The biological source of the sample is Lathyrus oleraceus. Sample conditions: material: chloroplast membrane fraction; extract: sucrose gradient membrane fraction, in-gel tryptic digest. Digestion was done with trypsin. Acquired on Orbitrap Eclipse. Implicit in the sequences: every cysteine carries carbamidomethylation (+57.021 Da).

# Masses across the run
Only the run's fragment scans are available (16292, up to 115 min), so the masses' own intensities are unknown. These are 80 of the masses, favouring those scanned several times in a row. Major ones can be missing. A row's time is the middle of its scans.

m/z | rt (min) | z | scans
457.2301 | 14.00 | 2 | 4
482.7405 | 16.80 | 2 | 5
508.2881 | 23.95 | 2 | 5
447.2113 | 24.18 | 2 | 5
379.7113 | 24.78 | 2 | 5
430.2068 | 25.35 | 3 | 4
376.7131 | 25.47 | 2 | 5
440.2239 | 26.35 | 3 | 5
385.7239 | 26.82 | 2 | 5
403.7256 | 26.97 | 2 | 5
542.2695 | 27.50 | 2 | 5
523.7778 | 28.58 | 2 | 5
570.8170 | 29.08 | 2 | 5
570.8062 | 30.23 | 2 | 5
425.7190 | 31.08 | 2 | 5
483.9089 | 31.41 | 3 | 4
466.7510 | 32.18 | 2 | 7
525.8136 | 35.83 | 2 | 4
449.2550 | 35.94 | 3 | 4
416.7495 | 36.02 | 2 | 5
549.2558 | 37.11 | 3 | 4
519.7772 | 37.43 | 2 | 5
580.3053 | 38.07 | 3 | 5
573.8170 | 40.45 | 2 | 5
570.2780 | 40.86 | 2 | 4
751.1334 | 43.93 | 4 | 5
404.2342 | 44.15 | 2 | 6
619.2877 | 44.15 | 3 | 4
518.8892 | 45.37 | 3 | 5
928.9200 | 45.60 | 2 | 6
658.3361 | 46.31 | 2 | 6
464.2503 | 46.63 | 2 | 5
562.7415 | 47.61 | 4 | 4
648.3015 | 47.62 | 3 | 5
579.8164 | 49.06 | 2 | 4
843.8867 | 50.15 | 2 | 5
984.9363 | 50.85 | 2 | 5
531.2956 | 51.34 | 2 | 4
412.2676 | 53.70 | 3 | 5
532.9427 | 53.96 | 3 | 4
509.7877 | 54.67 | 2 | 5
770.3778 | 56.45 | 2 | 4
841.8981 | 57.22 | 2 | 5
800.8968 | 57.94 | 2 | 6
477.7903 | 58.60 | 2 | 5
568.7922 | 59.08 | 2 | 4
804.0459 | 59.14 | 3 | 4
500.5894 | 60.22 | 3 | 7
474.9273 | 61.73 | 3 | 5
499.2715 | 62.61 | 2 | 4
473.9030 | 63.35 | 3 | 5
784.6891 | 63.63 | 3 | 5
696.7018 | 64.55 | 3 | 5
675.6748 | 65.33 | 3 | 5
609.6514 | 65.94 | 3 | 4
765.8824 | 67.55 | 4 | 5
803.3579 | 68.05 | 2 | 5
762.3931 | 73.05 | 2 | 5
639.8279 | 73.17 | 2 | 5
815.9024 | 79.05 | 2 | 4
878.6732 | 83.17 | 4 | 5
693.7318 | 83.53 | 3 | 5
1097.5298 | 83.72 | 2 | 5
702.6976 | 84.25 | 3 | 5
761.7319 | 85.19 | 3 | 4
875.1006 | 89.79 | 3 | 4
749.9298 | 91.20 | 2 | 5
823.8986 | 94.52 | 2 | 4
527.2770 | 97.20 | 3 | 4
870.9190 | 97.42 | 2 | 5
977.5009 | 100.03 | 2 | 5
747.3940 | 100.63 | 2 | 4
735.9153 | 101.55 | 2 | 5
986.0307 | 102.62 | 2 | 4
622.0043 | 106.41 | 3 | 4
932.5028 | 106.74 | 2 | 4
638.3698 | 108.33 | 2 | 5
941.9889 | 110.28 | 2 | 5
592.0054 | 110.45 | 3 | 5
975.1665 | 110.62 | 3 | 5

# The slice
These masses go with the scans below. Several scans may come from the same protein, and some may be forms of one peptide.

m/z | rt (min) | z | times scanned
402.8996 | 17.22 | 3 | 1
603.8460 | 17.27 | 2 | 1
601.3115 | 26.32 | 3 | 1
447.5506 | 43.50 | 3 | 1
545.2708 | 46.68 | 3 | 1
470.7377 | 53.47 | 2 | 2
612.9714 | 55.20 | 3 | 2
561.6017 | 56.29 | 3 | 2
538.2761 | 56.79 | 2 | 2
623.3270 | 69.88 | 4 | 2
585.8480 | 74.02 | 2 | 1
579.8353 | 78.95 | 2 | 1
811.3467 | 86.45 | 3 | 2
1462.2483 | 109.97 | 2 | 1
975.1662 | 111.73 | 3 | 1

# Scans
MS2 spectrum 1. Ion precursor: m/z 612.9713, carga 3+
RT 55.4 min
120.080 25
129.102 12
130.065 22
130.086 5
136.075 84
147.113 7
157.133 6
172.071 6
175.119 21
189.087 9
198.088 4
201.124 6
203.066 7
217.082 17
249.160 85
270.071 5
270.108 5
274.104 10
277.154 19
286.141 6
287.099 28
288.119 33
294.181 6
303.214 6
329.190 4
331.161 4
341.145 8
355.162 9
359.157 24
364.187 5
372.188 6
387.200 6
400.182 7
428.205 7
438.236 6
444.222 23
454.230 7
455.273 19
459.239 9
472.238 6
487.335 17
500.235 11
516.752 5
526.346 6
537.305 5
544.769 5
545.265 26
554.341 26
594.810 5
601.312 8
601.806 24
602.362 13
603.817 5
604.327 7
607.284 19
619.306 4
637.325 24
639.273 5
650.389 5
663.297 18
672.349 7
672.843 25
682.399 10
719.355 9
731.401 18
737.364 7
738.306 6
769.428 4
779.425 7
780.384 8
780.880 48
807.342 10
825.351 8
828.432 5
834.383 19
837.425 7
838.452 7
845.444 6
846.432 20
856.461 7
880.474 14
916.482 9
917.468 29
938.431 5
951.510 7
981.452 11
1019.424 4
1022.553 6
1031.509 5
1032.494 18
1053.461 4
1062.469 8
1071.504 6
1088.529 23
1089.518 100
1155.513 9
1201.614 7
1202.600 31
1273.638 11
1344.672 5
Identified fragments:
136.075 immonium Y
175.119 y1
189.087 int SE-CO
201.124 int LS
217.082 int SE
249.160 a2
270.108 int SEA-H2O
277.154 b2
286.141 int LGD
288.119 int SEA
303.214 y2
359.157 int SEAA
364.187 b3
459.239 y8^2
487.335 y4
516.752 y9^2
545.265 y10^2
601.806 y11^2
602.362 y5
637.325 y12^2
672.843 y13^2
731.401 y6
737.364 y14^2
780.880 y15^2
837.425 y16^2
846.432 y7
917.468 y8
1032.494 y9
1071.504 y10-H2O
1089.518 y10
1202.600 y11
1273.638 y12
1344.672 y13
Likeliest peptide: YLSEAALGDAN(deam)EDAIKR (secure)
Source protein: Ribulose bisphosphate carboxylase/oxygenase activase, chloroplastic (KIW84_053606, A0A9D5AH20)

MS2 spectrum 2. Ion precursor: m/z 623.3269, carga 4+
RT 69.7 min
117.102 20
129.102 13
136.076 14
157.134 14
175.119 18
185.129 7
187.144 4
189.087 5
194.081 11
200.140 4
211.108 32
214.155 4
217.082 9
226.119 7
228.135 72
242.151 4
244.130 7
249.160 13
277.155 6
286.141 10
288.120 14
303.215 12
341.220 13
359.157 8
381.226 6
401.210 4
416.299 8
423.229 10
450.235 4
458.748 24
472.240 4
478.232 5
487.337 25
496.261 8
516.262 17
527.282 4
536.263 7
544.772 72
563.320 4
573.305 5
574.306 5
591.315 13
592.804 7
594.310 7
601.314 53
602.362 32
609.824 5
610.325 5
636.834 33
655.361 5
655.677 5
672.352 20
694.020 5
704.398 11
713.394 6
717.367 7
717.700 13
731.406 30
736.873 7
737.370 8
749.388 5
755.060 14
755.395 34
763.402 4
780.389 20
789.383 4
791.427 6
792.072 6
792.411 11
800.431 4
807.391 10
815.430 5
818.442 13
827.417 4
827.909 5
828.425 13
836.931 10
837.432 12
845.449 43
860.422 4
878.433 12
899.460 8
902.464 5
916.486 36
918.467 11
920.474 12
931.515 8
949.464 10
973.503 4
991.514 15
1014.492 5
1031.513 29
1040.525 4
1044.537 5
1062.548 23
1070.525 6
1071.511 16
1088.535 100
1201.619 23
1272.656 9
Against scan 1, the neutral mass is about 653.39 Da heavier. The peaks in common include scan 1's y1, y2, y4, y5 and y6.
Identified fragments:
136.076 immonium Y
157.134 int LA-CO
175.119 y1
185.129 int LA
189.087 int SE-CO
200.140 a2
211.108 b2-NH3
214.155 int QL-CO
217.082 int SE
228.135 b2
242.151 int QL
244.130 int DK
249.160 int YL-CO
277.155 int YL
286.141 int LGD
288.120 int SEA
303.215 y2
341.220 b3
359.157 int SEAA
401.210 y11^3
416.299 y3
423.229 y7^2
450.235 y8-NH3^2
458.748 y8^2
478.232 int ADKY
487.337 y4
516.262 y9^2
527.282 b5
536.263 y10-NH3^2
544.772 y10^2
574.306 b10^2
592.804 y11-NH3^2
601.314 y11^2
602.362 y5
609.824 b11^2
610.325 b11^2 M+1
636.834 y12^2
672.352 y13^2
713.394 y6-H2O
717.367 y20^3
717.700 y20^3 M+1
731.406 y6
736.873 y14^2
737.370 y14^2 M+1
755.060 y21^3
755.395 y21^3 M+1
780.389 y15^2
800.431 b7-H2O
818.442 b7
828.425 y7-NH3
836.931 y16^2
837.432 y16^2 M+1
845.449 y7
899.460 y8-NH3
916.486 y8
918.467 y17^2
973.503 y18-H2O^2
1014.492 y9-NH3
1031.513 y9
1070.525 y10-H2O
1071.511 y10-NH3
1088.535 y10
1201.619 y11
1272.656 y12
Likeliest peptide: VQLADKYLSEAALGDANEDAIKR (secure)
Source protein: Ribulose bisphosphate carboxylase/oxygenase activase, chloroplastic (KIW84_053606, A0A9D5AH20)

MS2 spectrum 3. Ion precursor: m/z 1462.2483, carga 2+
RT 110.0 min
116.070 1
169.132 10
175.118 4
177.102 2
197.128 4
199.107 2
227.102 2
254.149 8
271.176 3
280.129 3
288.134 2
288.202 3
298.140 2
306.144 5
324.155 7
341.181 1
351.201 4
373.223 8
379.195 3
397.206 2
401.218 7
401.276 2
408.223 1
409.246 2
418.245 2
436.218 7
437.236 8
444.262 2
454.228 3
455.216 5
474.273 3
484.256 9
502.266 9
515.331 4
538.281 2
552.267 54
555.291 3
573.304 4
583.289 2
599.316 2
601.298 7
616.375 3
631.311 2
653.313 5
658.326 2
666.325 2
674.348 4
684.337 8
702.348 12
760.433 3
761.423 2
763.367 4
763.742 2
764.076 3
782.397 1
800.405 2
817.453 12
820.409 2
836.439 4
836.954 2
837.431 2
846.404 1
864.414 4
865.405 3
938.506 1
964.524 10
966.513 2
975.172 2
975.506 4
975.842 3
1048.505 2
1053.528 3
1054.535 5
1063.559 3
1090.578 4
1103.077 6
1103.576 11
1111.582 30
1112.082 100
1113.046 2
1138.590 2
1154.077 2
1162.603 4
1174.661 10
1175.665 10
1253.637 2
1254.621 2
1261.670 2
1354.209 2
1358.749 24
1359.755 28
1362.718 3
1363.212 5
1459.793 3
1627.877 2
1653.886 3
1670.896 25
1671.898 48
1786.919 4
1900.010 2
Identified fragments:
175.118 y1
254.149 int PVG
271.176 y2-NH3
280.129 b3-H2O
288.134 int GFT-H2O
288.202 y2
298.140 b3
306.144 int GFT
324.155 int PPE
379.195 b4-H2O
397.206 b4
401.218 int PVGF
436.218 b5-H2O
454.228 b5
455.216 int PELD
502.266 int PVGFT
515.331 y5
552.267 int PPELD
573.304 a6
583.289 b6-H2O
599.316 int PVGFTP
601.298 b6
616.375 y6
674.348 a7
684.337 b7-H2O
702.348 b7
760.433 y8
817.453 y9
964.524 y10
1054.535 y21-NH3^2
1103.077 y22-NH3^2
1103.576 y22-NH3^2 M+1
1111.582 y22^2
1138.590 b11
1174.661 y12
1175.665 y12 M+1
1261.670 y13
1358.749 y14
1359.755 y14 M+1
1459.793 y15
1653.886 y17-NH3
1670.896 y17
1671.898 y17 M+1
Likeliest peptide: EAPVGFTPPELDPNTPSPIFGGSTGGLLR (secure)
Source protein: Photosystem I reaction center subunit II, chloroplastic (KIW84_046436, A0A9D4XR09)

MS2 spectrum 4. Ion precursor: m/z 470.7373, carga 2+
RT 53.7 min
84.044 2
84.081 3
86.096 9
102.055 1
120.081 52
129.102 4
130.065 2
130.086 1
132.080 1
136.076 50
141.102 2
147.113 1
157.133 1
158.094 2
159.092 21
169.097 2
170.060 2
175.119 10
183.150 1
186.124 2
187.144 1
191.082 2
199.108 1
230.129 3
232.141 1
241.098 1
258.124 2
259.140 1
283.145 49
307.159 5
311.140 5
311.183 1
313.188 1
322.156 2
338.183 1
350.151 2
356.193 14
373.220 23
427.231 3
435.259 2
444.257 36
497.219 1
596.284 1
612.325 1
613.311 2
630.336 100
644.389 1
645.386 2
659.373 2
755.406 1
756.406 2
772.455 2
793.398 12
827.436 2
Identified fragments:
120.081 immonium F
136.076 immonium Y
141.102 int AP-CO
158.094 y1-NH3
159.092 immonium W
169.097 int AP
175.119 y1
199.108 int PT
230.129 int WA-CO
258.124 int WA
259.140 y2-NH3
283.145 a2
307.159 y5-NH3^2
311.140 b2
322.156 int YW-CO
350.151 int YW
356.193 y3-NH3
373.220 y3
427.231 y4-NH3
444.257 y4
497.219 b3
612.325 y5-H2O
613.311 y5-NH3
630.336 y5
793.398 y6
Likeliest peptide: FYWAPTR (secure)
Source protein: Ribulose bisphosphate carboxylase/oxygenase activase, chloroplastic (KIW84_053606, A0A9D5AH20)

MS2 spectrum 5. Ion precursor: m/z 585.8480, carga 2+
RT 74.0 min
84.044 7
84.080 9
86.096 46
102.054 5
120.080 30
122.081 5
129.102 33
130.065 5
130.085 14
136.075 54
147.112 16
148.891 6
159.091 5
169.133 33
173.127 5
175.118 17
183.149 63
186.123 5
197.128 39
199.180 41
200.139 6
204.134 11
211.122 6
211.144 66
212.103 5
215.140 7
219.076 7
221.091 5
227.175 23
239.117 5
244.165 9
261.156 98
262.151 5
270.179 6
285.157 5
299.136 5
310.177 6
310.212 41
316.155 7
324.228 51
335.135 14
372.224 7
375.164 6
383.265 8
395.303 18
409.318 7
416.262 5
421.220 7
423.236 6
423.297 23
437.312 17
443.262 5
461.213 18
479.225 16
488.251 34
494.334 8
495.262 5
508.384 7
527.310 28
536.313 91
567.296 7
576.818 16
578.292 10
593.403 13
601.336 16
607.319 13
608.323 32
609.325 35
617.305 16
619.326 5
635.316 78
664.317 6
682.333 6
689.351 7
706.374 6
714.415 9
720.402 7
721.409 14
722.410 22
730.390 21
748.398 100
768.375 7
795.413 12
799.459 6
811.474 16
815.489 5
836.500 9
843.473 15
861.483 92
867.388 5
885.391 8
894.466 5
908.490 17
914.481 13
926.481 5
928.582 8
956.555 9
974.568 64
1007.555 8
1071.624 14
Identified fragments:
84.080 immonium K-NH3
86.096 immonium L/I
129.102 y1-H2O
130.085 y1-NH3
147.112 y1
159.091 immonium W
169.133 a2
183.149 int PL-CO
186.123 y2-H2O
197.128 b2
199.180 int LI-CO
204.134 y2
211.144 int PL
227.175 int LI
261.156 y3
270.179 int LGV
310.212 b3
324.228 int PLI
375.164 int GVW(diox)
383.265 int ILGV
395.303 a4
423.297 b4
437.312 int PLIL
461.213 y4-H2O
479.225 y4
488.251 int LGVW(diox)
494.334 int PLILG
536.313 y10^2
578.292 y5
593.403 b6
635.316 y6
748.398 y7
861.483 y8
974.568 y9
1071.624 y10
Likeliest peptide: VPLILGVW(diox)GGK (probable)
Source protein: Ribulose bisphosphate carboxylase/oxygenase activase, chloroplastic (KIW84_053606, A0A9D5AH20)

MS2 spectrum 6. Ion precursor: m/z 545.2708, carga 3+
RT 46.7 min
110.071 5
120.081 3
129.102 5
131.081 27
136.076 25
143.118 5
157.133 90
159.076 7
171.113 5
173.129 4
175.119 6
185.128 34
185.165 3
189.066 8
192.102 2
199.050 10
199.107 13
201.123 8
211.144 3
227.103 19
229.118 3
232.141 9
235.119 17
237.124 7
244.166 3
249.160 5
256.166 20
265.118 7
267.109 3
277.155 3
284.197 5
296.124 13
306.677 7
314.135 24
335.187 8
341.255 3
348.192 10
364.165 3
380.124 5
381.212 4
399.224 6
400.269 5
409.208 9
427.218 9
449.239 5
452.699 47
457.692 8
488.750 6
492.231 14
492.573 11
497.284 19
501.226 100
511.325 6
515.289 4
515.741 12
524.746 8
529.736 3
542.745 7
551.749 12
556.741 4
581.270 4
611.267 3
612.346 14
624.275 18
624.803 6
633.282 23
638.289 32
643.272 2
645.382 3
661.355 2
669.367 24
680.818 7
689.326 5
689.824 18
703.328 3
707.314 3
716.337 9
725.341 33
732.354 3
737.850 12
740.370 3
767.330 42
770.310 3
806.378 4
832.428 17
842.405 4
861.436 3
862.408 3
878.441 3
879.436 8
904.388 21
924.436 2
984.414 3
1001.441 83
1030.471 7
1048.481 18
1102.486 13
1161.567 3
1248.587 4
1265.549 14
Identified fragments:
110.071 immonium H
136.076 immonium Y
157.133 a2
171.113 int TP-CO
175.119 y1
185.128 b2
199.107 int TP
232.141 y2
235.119 int PH
237.124 int YT-CO
249.160 int IY-CO
256.166 b3
265.118 int YT
267.109 int HE
277.155 int IY
348.192 int AIY
449.239 int AIYT
452.699 y8^2
501.226 y9^2
542.745 y10-H2O^2
551.749 y10^2
581.270 y5
624.275 y11-H2O^2
633.282 y11^2
638.289 y6
680.818 y12-H2O^2
689.824 y12^2
716.337 y13-H2O^2
725.341 y13^2
767.330 y7
904.388 y8
984.414 y9-NH3
1001.441 y9
1102.486 y10
1265.549 y11
Likeliest peptide: ALAIYTPHEGGYEGR (secure)
Source protein: NAD(P)H-quinone oxidoreductase subunit N, chloroplastic (KIW84_054178, A0A9D4WTQ9)

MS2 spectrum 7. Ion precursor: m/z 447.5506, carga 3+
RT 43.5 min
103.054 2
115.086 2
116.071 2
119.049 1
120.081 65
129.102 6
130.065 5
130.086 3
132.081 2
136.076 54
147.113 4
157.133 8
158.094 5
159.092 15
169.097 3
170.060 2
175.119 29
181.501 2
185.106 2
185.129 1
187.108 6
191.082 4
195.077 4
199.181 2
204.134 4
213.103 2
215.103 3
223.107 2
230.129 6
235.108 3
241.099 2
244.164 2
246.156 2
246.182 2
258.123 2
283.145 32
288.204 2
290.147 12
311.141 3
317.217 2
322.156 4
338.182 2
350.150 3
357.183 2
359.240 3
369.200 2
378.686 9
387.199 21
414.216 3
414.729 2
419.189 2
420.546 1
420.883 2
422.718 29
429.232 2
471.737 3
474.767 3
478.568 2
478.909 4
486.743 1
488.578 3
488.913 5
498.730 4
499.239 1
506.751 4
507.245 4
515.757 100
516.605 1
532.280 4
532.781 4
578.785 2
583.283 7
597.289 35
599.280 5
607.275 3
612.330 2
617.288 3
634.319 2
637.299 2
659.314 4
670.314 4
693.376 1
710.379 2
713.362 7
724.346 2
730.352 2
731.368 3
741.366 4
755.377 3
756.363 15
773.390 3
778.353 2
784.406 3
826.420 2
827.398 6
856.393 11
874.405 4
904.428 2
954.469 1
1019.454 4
Relative to scan 4, this peptide measures about 400.17 Da heavier. The peaks in common include scan 4's b2 and y1. Moved by the same mass: scan 4's y3 to 773.390 (y6 here).
Identified fragments:
120.081 immonium F
136.076 immonium Y
158.094 y1-NH3
159.092 immonium W
169.097 int AP
175.119 y1
230.129 int WA-CO
258.123 int WA
283.145 a2
290.147 y2
311.141 b2
322.156 int YW-CO
350.150 int YW
378.686 y6-NH3^2
387.199 y6^2
419.189 y3
422.718 y7^2
506.751 y8-H2O^2
507.245 y8-NH3^2
515.757 y8^2
597.289 y9^2
599.280 int PTRED
659.314 y5-NH3
755.377 y6-H2O
756.363 y6-NH3
773.390 y6
826.420 y7-H2O
827.398 y7-NH3
Likeliest peptide: FYWAPTREDR (secure)
Source protein: Ribulose bisphosphate carboxylase/oxygenase activase, chloroplastic (KIW84_053606, A0A9D5AH20)

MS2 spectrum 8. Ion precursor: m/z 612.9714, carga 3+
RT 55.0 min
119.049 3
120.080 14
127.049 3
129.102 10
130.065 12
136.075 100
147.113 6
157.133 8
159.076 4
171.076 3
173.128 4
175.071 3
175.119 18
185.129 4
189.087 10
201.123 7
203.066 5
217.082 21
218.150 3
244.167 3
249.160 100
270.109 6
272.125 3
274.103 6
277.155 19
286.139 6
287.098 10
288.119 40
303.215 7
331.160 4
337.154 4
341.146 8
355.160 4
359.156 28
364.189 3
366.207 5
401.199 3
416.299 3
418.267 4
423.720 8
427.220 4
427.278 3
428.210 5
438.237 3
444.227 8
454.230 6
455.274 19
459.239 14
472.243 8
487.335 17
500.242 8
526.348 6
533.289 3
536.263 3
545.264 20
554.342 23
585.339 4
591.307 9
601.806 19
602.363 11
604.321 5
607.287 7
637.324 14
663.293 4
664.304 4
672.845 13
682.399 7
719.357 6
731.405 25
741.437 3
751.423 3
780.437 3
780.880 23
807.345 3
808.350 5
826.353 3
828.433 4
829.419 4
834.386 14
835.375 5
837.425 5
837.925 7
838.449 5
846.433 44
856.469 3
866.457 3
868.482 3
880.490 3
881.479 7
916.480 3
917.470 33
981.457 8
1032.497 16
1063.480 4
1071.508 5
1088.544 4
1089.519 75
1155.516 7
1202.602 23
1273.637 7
The same precursor as scan 1 and at about the same time. Shared peaks include that scan's y10^2, y11, y11^2, y12, y12^2, y13^2, y15^2 and y16^2.
Identified fragments:
136.075 immonium Y
157.133 int AL-CO
173.128 int LS-CO
175.119 y1
185.129 int AL
189.087 int SE-CO
201.123 int LS
217.082 int SE
249.160 a2
270.109 int SEA-H2O
272.125 int EAA
277.155 b2
286.139 int LGD
288.119 int SEA
303.215 y2
359.156 int SEAA
364.189 b3
366.207 y6^2
416.299 y3
423.720 y7^2
459.239 y8^2
487.335 y4
536.263 y10-H2O^2
545.264 y10^2
585.339 y5-NH3
601.806 y11^2
602.363 y5
637.324 y12^2
672.845 y13^2
731.405 y6
780.880 y15^2
837.425 y16^2
837.925 y16^2 M+1
846.433 y7
917.470 y8
1032.497 y9
1071.508 y10-H2O
1089.519 y10
1202.602 y11
1273.637 y12
Likeliest peptide: YLSEAALGDAN(deam)EDAIKR (secure)
Source protein: Ribulose bisphosphate carboxylase/oxygenase activase, chloroplastic (KIW84_053606, A0A9D5AH20)

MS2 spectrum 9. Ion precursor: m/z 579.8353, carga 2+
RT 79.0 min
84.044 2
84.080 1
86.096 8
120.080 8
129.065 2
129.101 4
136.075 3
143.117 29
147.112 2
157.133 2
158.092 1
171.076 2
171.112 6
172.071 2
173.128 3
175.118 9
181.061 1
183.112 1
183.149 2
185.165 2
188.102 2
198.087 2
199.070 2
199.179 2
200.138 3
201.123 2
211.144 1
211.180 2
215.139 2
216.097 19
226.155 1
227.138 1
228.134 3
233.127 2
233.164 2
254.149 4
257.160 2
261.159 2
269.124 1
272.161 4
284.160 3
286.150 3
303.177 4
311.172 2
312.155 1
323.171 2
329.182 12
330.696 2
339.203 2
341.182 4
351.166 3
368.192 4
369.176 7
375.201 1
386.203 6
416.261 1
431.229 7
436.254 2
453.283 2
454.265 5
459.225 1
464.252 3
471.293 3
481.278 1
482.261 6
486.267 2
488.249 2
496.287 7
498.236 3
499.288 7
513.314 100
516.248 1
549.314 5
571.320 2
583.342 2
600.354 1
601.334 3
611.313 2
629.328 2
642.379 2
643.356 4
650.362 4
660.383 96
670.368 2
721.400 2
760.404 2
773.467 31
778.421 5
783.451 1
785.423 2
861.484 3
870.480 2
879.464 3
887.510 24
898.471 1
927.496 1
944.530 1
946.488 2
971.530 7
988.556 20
Identified fragments:
84.044 immonium Q-NH3
86.096 immonium L/I
120.080 immonium F
143.117 a2
158.092 y1-NH3
171.112 b2
175.118 y1
183.149 int PI-CO
188.102 int TN-CO
198.087 int TN-H2O
200.138 int NL-CO
211.144 int PI
215.139 int IT
216.097 int TN
228.134 int NL
233.164 int LF-CO
254.149 b3-H2O
261.159 int LF
272.161 b3
286.150 y2-NH3
303.177 y2
311.172 int ITN-H2O
329.182 int ITN
330.696 y5^2
339.203 int PIQ
368.192 b4-H2O
369.176 b4-NH3
375.201 int NLF
386.203 b4
416.261 y3
471.293 a5
481.278 b5-H2O
482.261 b5-NH3
486.267 y8-NH3^2
496.287 y4-NH3
499.288 b5
513.314 y4
571.320 precursor-NH3^2
629.328 b6-NH3
643.356 y5-NH3
660.383 y5
773.467 y6
870.480 y7-NH3
887.510 y7
971.530 y8-NH3
988.556 y8
Likeliest peptide: GITNLFPIQR (secure)
Source protein: DEAD-box ATP-dependent RNA helicase 3 (KIW84_064259, A0A9D4WDV2)

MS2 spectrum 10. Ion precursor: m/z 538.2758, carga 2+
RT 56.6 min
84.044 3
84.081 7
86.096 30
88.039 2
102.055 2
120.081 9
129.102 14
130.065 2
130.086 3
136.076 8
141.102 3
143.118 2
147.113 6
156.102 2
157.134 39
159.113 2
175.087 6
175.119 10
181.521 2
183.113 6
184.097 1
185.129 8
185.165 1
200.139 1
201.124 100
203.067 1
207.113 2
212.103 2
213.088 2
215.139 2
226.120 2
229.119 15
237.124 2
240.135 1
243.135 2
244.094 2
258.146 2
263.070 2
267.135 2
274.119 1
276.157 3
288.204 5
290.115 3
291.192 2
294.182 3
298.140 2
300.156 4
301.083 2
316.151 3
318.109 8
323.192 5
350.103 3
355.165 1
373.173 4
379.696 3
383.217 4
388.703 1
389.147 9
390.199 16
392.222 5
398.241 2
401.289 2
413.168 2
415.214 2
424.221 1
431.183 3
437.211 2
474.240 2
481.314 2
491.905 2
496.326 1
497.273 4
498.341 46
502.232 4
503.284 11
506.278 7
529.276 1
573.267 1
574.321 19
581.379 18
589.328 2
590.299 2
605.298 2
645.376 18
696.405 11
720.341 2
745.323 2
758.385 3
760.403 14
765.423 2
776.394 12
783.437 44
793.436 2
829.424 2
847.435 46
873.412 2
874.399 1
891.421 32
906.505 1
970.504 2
Identified fragments:
86.096 immonium L/I
88.039 a1
175.119 y1
201.124 a2
203.067 int SD
229.119 b2
263.070 int DM(ox)
288.204 y2
291.192 y5-CH4SO^2
298.140 b3-H2O
316.151 b3
323.192 y5^2
350.103 int SDM(ox)
392.222 y7-CH4SO^2
401.289 y3
413.168 b4-H2O
415.214 y7-H2O^2
424.221 y7^2
431.183 b4
481.314 y4-NH3
498.341 y4
506.278 precursor-CH4SO^2
529.276 precursor-H2O^2
581.379 y5-CH4SO
645.376 y5
696.405 y6-CH4SO
760.403 y6
783.437 y7-CH4SO
829.424 y7-H2O
847.435 y7
Likeliest peptide: DLSDM(ox)PLLR (secure)
Source protein: AIG1-type G domain-containing protein (KIW84_050072, A0A9D4WIU8)

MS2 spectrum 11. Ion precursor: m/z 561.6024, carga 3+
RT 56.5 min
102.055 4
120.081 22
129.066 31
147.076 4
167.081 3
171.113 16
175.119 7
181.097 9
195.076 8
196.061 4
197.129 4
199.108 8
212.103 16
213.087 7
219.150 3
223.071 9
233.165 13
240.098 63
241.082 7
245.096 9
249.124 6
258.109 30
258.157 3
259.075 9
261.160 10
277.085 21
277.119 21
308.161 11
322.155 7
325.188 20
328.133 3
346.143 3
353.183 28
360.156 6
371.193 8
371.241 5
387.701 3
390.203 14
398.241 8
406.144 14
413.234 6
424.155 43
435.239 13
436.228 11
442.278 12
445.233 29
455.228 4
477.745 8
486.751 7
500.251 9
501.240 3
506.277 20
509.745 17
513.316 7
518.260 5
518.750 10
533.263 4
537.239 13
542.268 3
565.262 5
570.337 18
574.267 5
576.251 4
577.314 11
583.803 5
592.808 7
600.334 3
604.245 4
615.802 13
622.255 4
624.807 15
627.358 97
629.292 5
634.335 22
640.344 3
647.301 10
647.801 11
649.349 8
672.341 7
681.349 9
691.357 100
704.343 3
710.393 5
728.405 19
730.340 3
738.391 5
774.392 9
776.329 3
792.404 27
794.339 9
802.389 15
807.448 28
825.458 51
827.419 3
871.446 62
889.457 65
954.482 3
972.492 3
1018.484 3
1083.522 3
Identified fragments:
102.055 a1
120.081 immonium F
129.066 int GA
171.113 int PT-CO
175.119 y1
181.097 int PT-H2O
199.108 int PT
233.165 int IF-CO
240.098 b2-H2O
241.082 b2-NH3
245.096 int M(ox)P
249.124 int FE-CO
258.109 b2
258.157 y2-CH4SO
259.075 int EM(ox)-H2O
261.160 int IF
277.085 int EM(ox)
277.119 int FE
322.155 y2
328.133 int M(ox)PT-H2O
346.143 int M(ox)PT
353.183 b3-H2O
371.193 b3
371.241 y3-CH4SO
387.701 y8-H2O^2
390.203 int IFE
406.144 int FEM(ox)-H2O
413.234 y9-CH4SO^2
424.155 int FEM(ox)
435.239 y3
436.228 y9-H2O^2
442.278 y4-CH4SO
445.233 y9^2
455.228 int PTGGAA
486.751 y10-CH4SO^2
500.251 b4-H2O
501.240 b4-NH3
506.277 y4
509.745 y10-H2O^2
513.316 y5-CH4SO
518.260 b4
518.750 y10^2
537.239 int IFEM(ox)
570.337 y6-CH4SO
574.267 y11-H2O^2
577.314 y5
627.358 y7-CH4SO
629.292 b5-H2O
634.335 y6
647.301 b5
647.801 y12-H2O^2
691.357 y7
704.343 y13-H2O^2
728.405 y8-CH4SO
730.340 b6-CH4SO
774.392 y8-H2O
776.329 b6-H2O
792.404 y8
794.339 b6
825.458 y9-CH4SO
871.446 y9-H2O
889.457 y9
972.492 y10-CH4SO
1018.484 y10-H2O
Likeliest peptide: EQIFEM(ox)PTGGAAIM(ox)R (secure)
Source protein: Photosystem I reaction center subunit II, chloroplastic (KIW84_046436, A0A9D4XR09)

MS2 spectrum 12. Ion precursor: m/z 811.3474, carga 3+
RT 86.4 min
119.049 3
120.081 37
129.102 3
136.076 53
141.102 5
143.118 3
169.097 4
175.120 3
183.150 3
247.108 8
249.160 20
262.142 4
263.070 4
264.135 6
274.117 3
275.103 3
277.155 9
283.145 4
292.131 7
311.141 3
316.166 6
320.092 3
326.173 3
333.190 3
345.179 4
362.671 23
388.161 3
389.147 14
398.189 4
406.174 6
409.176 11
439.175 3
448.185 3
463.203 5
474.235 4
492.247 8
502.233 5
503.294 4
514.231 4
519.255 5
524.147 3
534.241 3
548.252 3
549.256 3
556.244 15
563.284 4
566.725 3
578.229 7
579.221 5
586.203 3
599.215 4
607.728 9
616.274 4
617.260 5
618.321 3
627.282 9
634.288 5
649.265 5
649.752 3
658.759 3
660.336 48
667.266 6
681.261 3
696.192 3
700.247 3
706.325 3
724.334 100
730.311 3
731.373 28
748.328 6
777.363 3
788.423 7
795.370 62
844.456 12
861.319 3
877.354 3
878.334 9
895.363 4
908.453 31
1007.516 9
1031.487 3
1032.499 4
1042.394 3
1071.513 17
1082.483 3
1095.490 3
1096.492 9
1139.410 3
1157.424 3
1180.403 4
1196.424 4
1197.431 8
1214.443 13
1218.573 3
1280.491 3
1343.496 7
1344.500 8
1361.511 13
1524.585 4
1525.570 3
Identified fragments:
120.081 immonium F
129.102 y1-H2O
136.076 immonium Y
141.102 int AP-CO
169.097 int AP
249.160 int YI-CO
262.142 y2
263.070 int M(ox)D
264.135 a2
274.117 b2-H2O
275.103 b2-NH3
277.155 int YI
283.145 int FY-CO
292.131 b2
311.141 int FY
316.166 int PAF
345.179 y3-CH4SO
362.671 y6^2
388.161 b3-H2O
389.147 b3-NH3
398.189 y7^2
406.174 b3
409.176 y3
463.203 int PAFM(ox)
492.247 y4-CH4SO
502.233 b4-NH3
519.255 b4
524.147 int DNMM(diox)
556.244 y4
563.284 y5-CH4SO
578.229 int PAFM(ox)D
616.274 b5-H2O
617.260 b5-NH3
627.282 y5
634.288 b5
660.336 y6-CH4SO
706.325 y6-H2O
724.334 y6
730.311 b6-H2O
731.373 y7-CH4SO
748.328 b6
777.363 y7-H2O
795.370 y7
844.456 y8-CH4SO
908.453 y8
1007.516 y9-CH4SO
1042.394 b8
1071.513 y9
1139.410 b9-H2O
1157.424 b9
1196.424 b10-H2O
1197.431 b10-NH3
1214.443 b10
1218.573 y10
1343.496 b11-H2O
1344.500 b11-NH3
1361.511 b11
1524.585 b12
Likeliest peptide: QYNLDNMM(diox)DGFYIAPAFM(ox)DK (uncertain) or QYNLDNM(diox)MDGFYIAPAFM(ox)DK (uncertain)
The peaks do not settle the modification site.
Source protein: a variant or close relative of Ribulose bisphosphate carboxylase/oxygenase activase, chloroplastic (KIW84_053606, A0A9D5AH20)

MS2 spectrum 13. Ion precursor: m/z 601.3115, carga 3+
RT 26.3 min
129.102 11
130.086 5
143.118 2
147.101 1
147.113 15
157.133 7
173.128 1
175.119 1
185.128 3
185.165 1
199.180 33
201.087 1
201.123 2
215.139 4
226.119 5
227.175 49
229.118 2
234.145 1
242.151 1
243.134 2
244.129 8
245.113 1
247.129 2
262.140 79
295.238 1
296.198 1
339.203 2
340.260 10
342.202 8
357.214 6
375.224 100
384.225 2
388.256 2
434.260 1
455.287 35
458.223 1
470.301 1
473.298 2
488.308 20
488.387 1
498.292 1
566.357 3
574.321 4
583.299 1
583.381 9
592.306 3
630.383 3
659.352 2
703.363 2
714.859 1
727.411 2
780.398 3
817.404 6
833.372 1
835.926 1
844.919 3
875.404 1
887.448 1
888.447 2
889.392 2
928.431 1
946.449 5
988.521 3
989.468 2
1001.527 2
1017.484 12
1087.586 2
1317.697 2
Identified fragments:
129.102 y1-H2O
130.086 y1-NH3
147.113 y1
215.139 a2
234.145 y2
243.134 b2
434.260 y4
630.383 y6
659.352 y12^2
714.859 y13-NH3^2
780.398 y14^2
844.919 y15^2
988.521 y9
1317.697 y12
Likeliest peptide: IENQTEVDDKPVTVSK (probable)
Source protein: methionine--tRNA ligase (KIW84_066352, A0A9D4WFJ1)

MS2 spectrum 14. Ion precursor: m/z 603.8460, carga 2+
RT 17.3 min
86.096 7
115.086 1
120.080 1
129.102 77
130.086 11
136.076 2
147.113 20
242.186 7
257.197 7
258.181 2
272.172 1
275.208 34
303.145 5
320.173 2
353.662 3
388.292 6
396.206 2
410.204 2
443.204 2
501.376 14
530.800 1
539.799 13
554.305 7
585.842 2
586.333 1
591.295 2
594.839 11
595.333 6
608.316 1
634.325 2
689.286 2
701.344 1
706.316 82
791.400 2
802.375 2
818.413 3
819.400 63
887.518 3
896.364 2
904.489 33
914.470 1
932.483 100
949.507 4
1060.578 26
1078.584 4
Identified fragments:
86.096 immonium L/I
129.102 y1-H2O
130.086 y1-NH3
136.076 immonium Y
147.113 y1
242.186 int IK
257.197 y2-H2O
258.181 y2-NH3
275.208 y2
303.145 b2-NH3
320.173 b2
353.662 b6^2
388.292 y3
410.204 b7^2
501.376 y4
591.295 b5
594.839 precursor-H2O^2
595.333 precursor-NH3^2
689.286 b6-NH3
706.316 b6
791.400 a7
802.375 b7-NH3
819.400 b7
887.518 y8
904.489 a8
914.470 b8-H2O
932.483 b8
1060.578 b9
Likeliest peptide: YREAADIIKK (secure)
Source protein: Ribulose bisphosphate carboxylase/oxygenase activase, chloroplastic (KIW84_053606, A0A9D5AH20)

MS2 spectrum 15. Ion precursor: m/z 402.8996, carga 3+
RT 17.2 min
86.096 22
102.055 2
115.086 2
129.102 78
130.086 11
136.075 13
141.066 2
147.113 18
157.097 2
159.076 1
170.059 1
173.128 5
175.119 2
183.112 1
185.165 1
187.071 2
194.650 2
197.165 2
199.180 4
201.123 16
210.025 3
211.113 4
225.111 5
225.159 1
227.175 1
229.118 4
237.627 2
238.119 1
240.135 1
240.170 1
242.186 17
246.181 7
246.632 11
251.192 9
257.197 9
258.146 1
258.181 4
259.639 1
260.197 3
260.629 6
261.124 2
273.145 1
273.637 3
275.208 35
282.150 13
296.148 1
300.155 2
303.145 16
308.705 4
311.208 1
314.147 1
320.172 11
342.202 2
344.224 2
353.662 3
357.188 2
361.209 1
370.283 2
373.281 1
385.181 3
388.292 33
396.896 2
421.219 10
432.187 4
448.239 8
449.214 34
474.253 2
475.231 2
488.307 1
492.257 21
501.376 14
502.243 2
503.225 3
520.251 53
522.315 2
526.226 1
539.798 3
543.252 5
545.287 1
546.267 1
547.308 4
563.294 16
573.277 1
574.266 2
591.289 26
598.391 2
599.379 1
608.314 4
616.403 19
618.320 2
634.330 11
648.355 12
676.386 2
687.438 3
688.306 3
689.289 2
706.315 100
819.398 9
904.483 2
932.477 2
The same neutral mass as scan 14, at another charge and at about the same time. Shared peaks include scan 14's b6, b6^2, b7, b8, y1, y2, y3 and y4.
Identified fragments:
86.096 immonium L/I
102.055 immonium E
129.102 y1-H2O
130.086 y1-NH3
136.075 immonium Y
147.113 y1
159.076 int AD-CO
187.071 int AD
194.650 y3^2
199.180 int II-CO
201.123 int DI-CO
225.111 b3^2
227.175 int II
229.118 int DI
242.186 int IK
251.192 y4^2
257.197 y2-H2O
258.181 y2-NH3
260.629 b4^2
275.208 y2
296.148 b5^2
300.155 int ADI
303.145 b2-NH3
308.705 y5^2
320.172 b2
342.202 int DII
344.224 y6^2
353.662 b6^2
357.188 int REA
370.283 y3-H2O
388.292 y3
396.896 precursor-H2O^3
421.219 a3
432.187 b3-NH3
449.214 b3
492.257 a4
501.376 y4
502.243 b4-H2O
503.225 b4-NH3
520.251 b4
522.315 y9^2
563.294 a5
573.277 b5-H2O
574.266 b5-NH3
591.289 b5
598.391 y5-H2O
599.379 y5-NH3
616.403 y5
687.438 y6
688.306 b6-H2O
689.289 b6-NH3
706.315 b6
819.398 b7
904.483 a8
932.477 b8
Likeliest peptide: YREAADIIKK (secure)
Source protein: Ribulose bisphosphate carboxylase/oxygenase activase, chloroplastic (KIW84_053606, A0A9D5AH20)

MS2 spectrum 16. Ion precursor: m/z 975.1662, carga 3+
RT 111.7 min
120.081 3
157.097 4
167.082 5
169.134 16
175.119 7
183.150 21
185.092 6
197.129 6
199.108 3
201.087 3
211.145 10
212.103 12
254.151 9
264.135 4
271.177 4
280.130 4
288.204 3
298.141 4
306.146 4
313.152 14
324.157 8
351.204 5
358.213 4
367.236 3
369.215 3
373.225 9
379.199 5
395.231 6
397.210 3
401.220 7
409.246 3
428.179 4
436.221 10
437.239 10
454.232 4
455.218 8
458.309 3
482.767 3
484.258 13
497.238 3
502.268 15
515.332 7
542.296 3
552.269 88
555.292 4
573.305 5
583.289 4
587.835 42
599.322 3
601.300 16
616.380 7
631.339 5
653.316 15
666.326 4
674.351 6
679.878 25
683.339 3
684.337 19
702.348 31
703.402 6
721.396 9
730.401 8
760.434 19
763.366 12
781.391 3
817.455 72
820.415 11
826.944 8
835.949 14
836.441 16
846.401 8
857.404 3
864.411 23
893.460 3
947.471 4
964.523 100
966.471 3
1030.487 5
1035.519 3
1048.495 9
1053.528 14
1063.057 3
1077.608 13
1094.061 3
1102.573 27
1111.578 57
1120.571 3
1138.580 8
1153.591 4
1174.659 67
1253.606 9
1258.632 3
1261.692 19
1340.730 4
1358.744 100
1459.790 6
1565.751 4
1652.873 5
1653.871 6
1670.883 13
Same neutral mass as scan 3, at another charge, but 2 min later. Recurring here: that scan's y9, y10, y12, y13, y14, y15, y17 and y22^2.
Identified fragments:
120.081 immonium F
157.097 int VG
167.082 int PS-H2O
169.134 int PV-CO
175.119 y1
183.150 int PI-CO
185.092 int PS
197.129 int PV
199.108 int TP
201.087 b2
211.145 int PI
212.103 int PN
254.151 int PVG
271.177 y2-NH3
280.130 b3-H2O
288.204 y2
298.141 b3
306.146 int GFT
313.152 int PNT
324.157 int PPE
358.213 int PIF
369.215 a4
379.199 b4-H2O
395.231 int PSPI
397.210 b4
401.220 int PVGF
428.179 int DPNT
436.221 b5-H2O
437.239 int PPEL
454.232 b5
455.218 int PELD
458.309 y4
482.767 y10^2
497.238 int PNTPS
502.268 int PVGFT
515.332 y5
542.296 int PSPIF
552.269 int PPELD
573.305 a6
583.289 b6-H2O
587.835 y12^2
599.322 int PVGFTP
601.300 b6
616.380 y6
674.351 a7
679.878 y14^2
684.337 b7-H2O
702.348 b7
721.396 y15-H2O^2
730.401 y15^2
760.434 y8
781.391 b8-H2O
817.455 y9
826.944 y17-H2O^2
835.949 y17^2
893.460 y18^2
964.523 y10
1063.057 y21^2
1077.608 y11
1102.573 y22-H2O^2
1111.578 y22^2
1120.571 b11-H2O
1138.580 b11
1153.591 y23-NH3^2
1174.659 y12
1253.606 b12
1261.692 y13
1340.730 y14-H2O
1358.744 y14
1459.790 y15
1565.751 b15
1652.873 y17-H2O
1653.871 y17-NH3
1670.883 y17
Likeliest peptide: EAPVGFTPPELDPNTPSPIFGGSTGGLLR (secure)
Source protein: Photosystem I reaction center subunit II, chloroplastic (KIW84_046436, A0A9D4XR09)

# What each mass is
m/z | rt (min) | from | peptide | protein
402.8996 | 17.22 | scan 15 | YREAADIIKK | Ribulose bisphosphate carboxylase/oxygenase activase, chloroplastic (A0A9D5AH20)
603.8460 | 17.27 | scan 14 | YREAADIIKK | Ribulose bisphosphate carboxylase/oxygenase activase, chloroplastic (A0A9D5AH20)
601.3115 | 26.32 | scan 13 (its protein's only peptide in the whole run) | IENQTEVDDKPVTVSK | methionine--tRNA ligase (A0A9D4WFJ1) (rests on one peptide)
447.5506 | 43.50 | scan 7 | FYWAPTREDR | Ribulose bisphosphate carboxylase/oxygenase activase, chloroplastic (A0A9D5AH20)
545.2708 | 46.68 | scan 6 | ALAIYTPHEGGYEGR | NAD(P)H-quinone oxidoreductase subunit N, chloroplastic (A0A9D4WTQ9)
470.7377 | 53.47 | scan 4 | FYWAPTR | Ribulose bisphosphate carboxylase/oxygenase activase, chloroplastic (A0A9D5AH20)
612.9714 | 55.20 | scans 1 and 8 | YLSEAALGDAN(deam)EDAIKR | Ribulose bisphosphate carboxylase/oxygenase activase, chloroplastic (A0A9D5AH20)
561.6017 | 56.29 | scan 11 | EQIFEM(ox)PTGGAAIM(ox)R | Photosystem I reaction center subunit II, chloroplastic (A0A9D4XR09)
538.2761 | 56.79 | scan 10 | DLSDM(ox)PLLR | AIG1-type G domain-containing protein (A0A9D4WIU8)
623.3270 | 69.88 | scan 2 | VQLADKYLSEAALGDANEDAIKR | Ribulose bisphosphate carboxylase/oxygenase activase, chloroplastic (A0A9D5AH20)
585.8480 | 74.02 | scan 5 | VPLILGVW(diox)GGK | Ribulose bisphosphate carboxylase/oxygenase activase, chloroplastic (A0A9D5AH20)
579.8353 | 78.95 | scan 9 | GITNLFPIQR | DEAD-box ATP-dependent RNA helicase 3 (A0A9D4WDV2)
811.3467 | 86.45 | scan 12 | QYNLDNMM(diox)DGFYIAPAFM(ox)DK (site uncertain) | a variant or close relative of Ribulose bisphosphate carboxylase/oxygenase activase, chloroplastic (A0A9D5AH20)
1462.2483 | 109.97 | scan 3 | EAPVGFTPPELDPNTPSPIFGGSTGGLLR | Photosystem I reaction center subunit II, chloroplastic (A0A9D4XR09)
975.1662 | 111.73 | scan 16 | EAPVGFTPPELDPNTPSPIFGGSTGGLLR | Photosystem I reaction center subunit II, chloroplastic (A0A9D4XR09)

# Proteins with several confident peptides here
- Scans 1, 2, 4, 5, 7, 8, 12, 14 and 15: 7 peptides of Ribulose bisphosphate carboxylase/oxygenase activase, chloroplastic (KIW84_053606, A0A9D5AH20) or of its close relatives.
- Scans 3, 11 and 16: 2 peptides of Photosystem I reaction center subunit II, chloroplastic (KIW84_046436, A0A9D4XR09). These scans cover residues 60-88 and 105-119 of its 220 residues.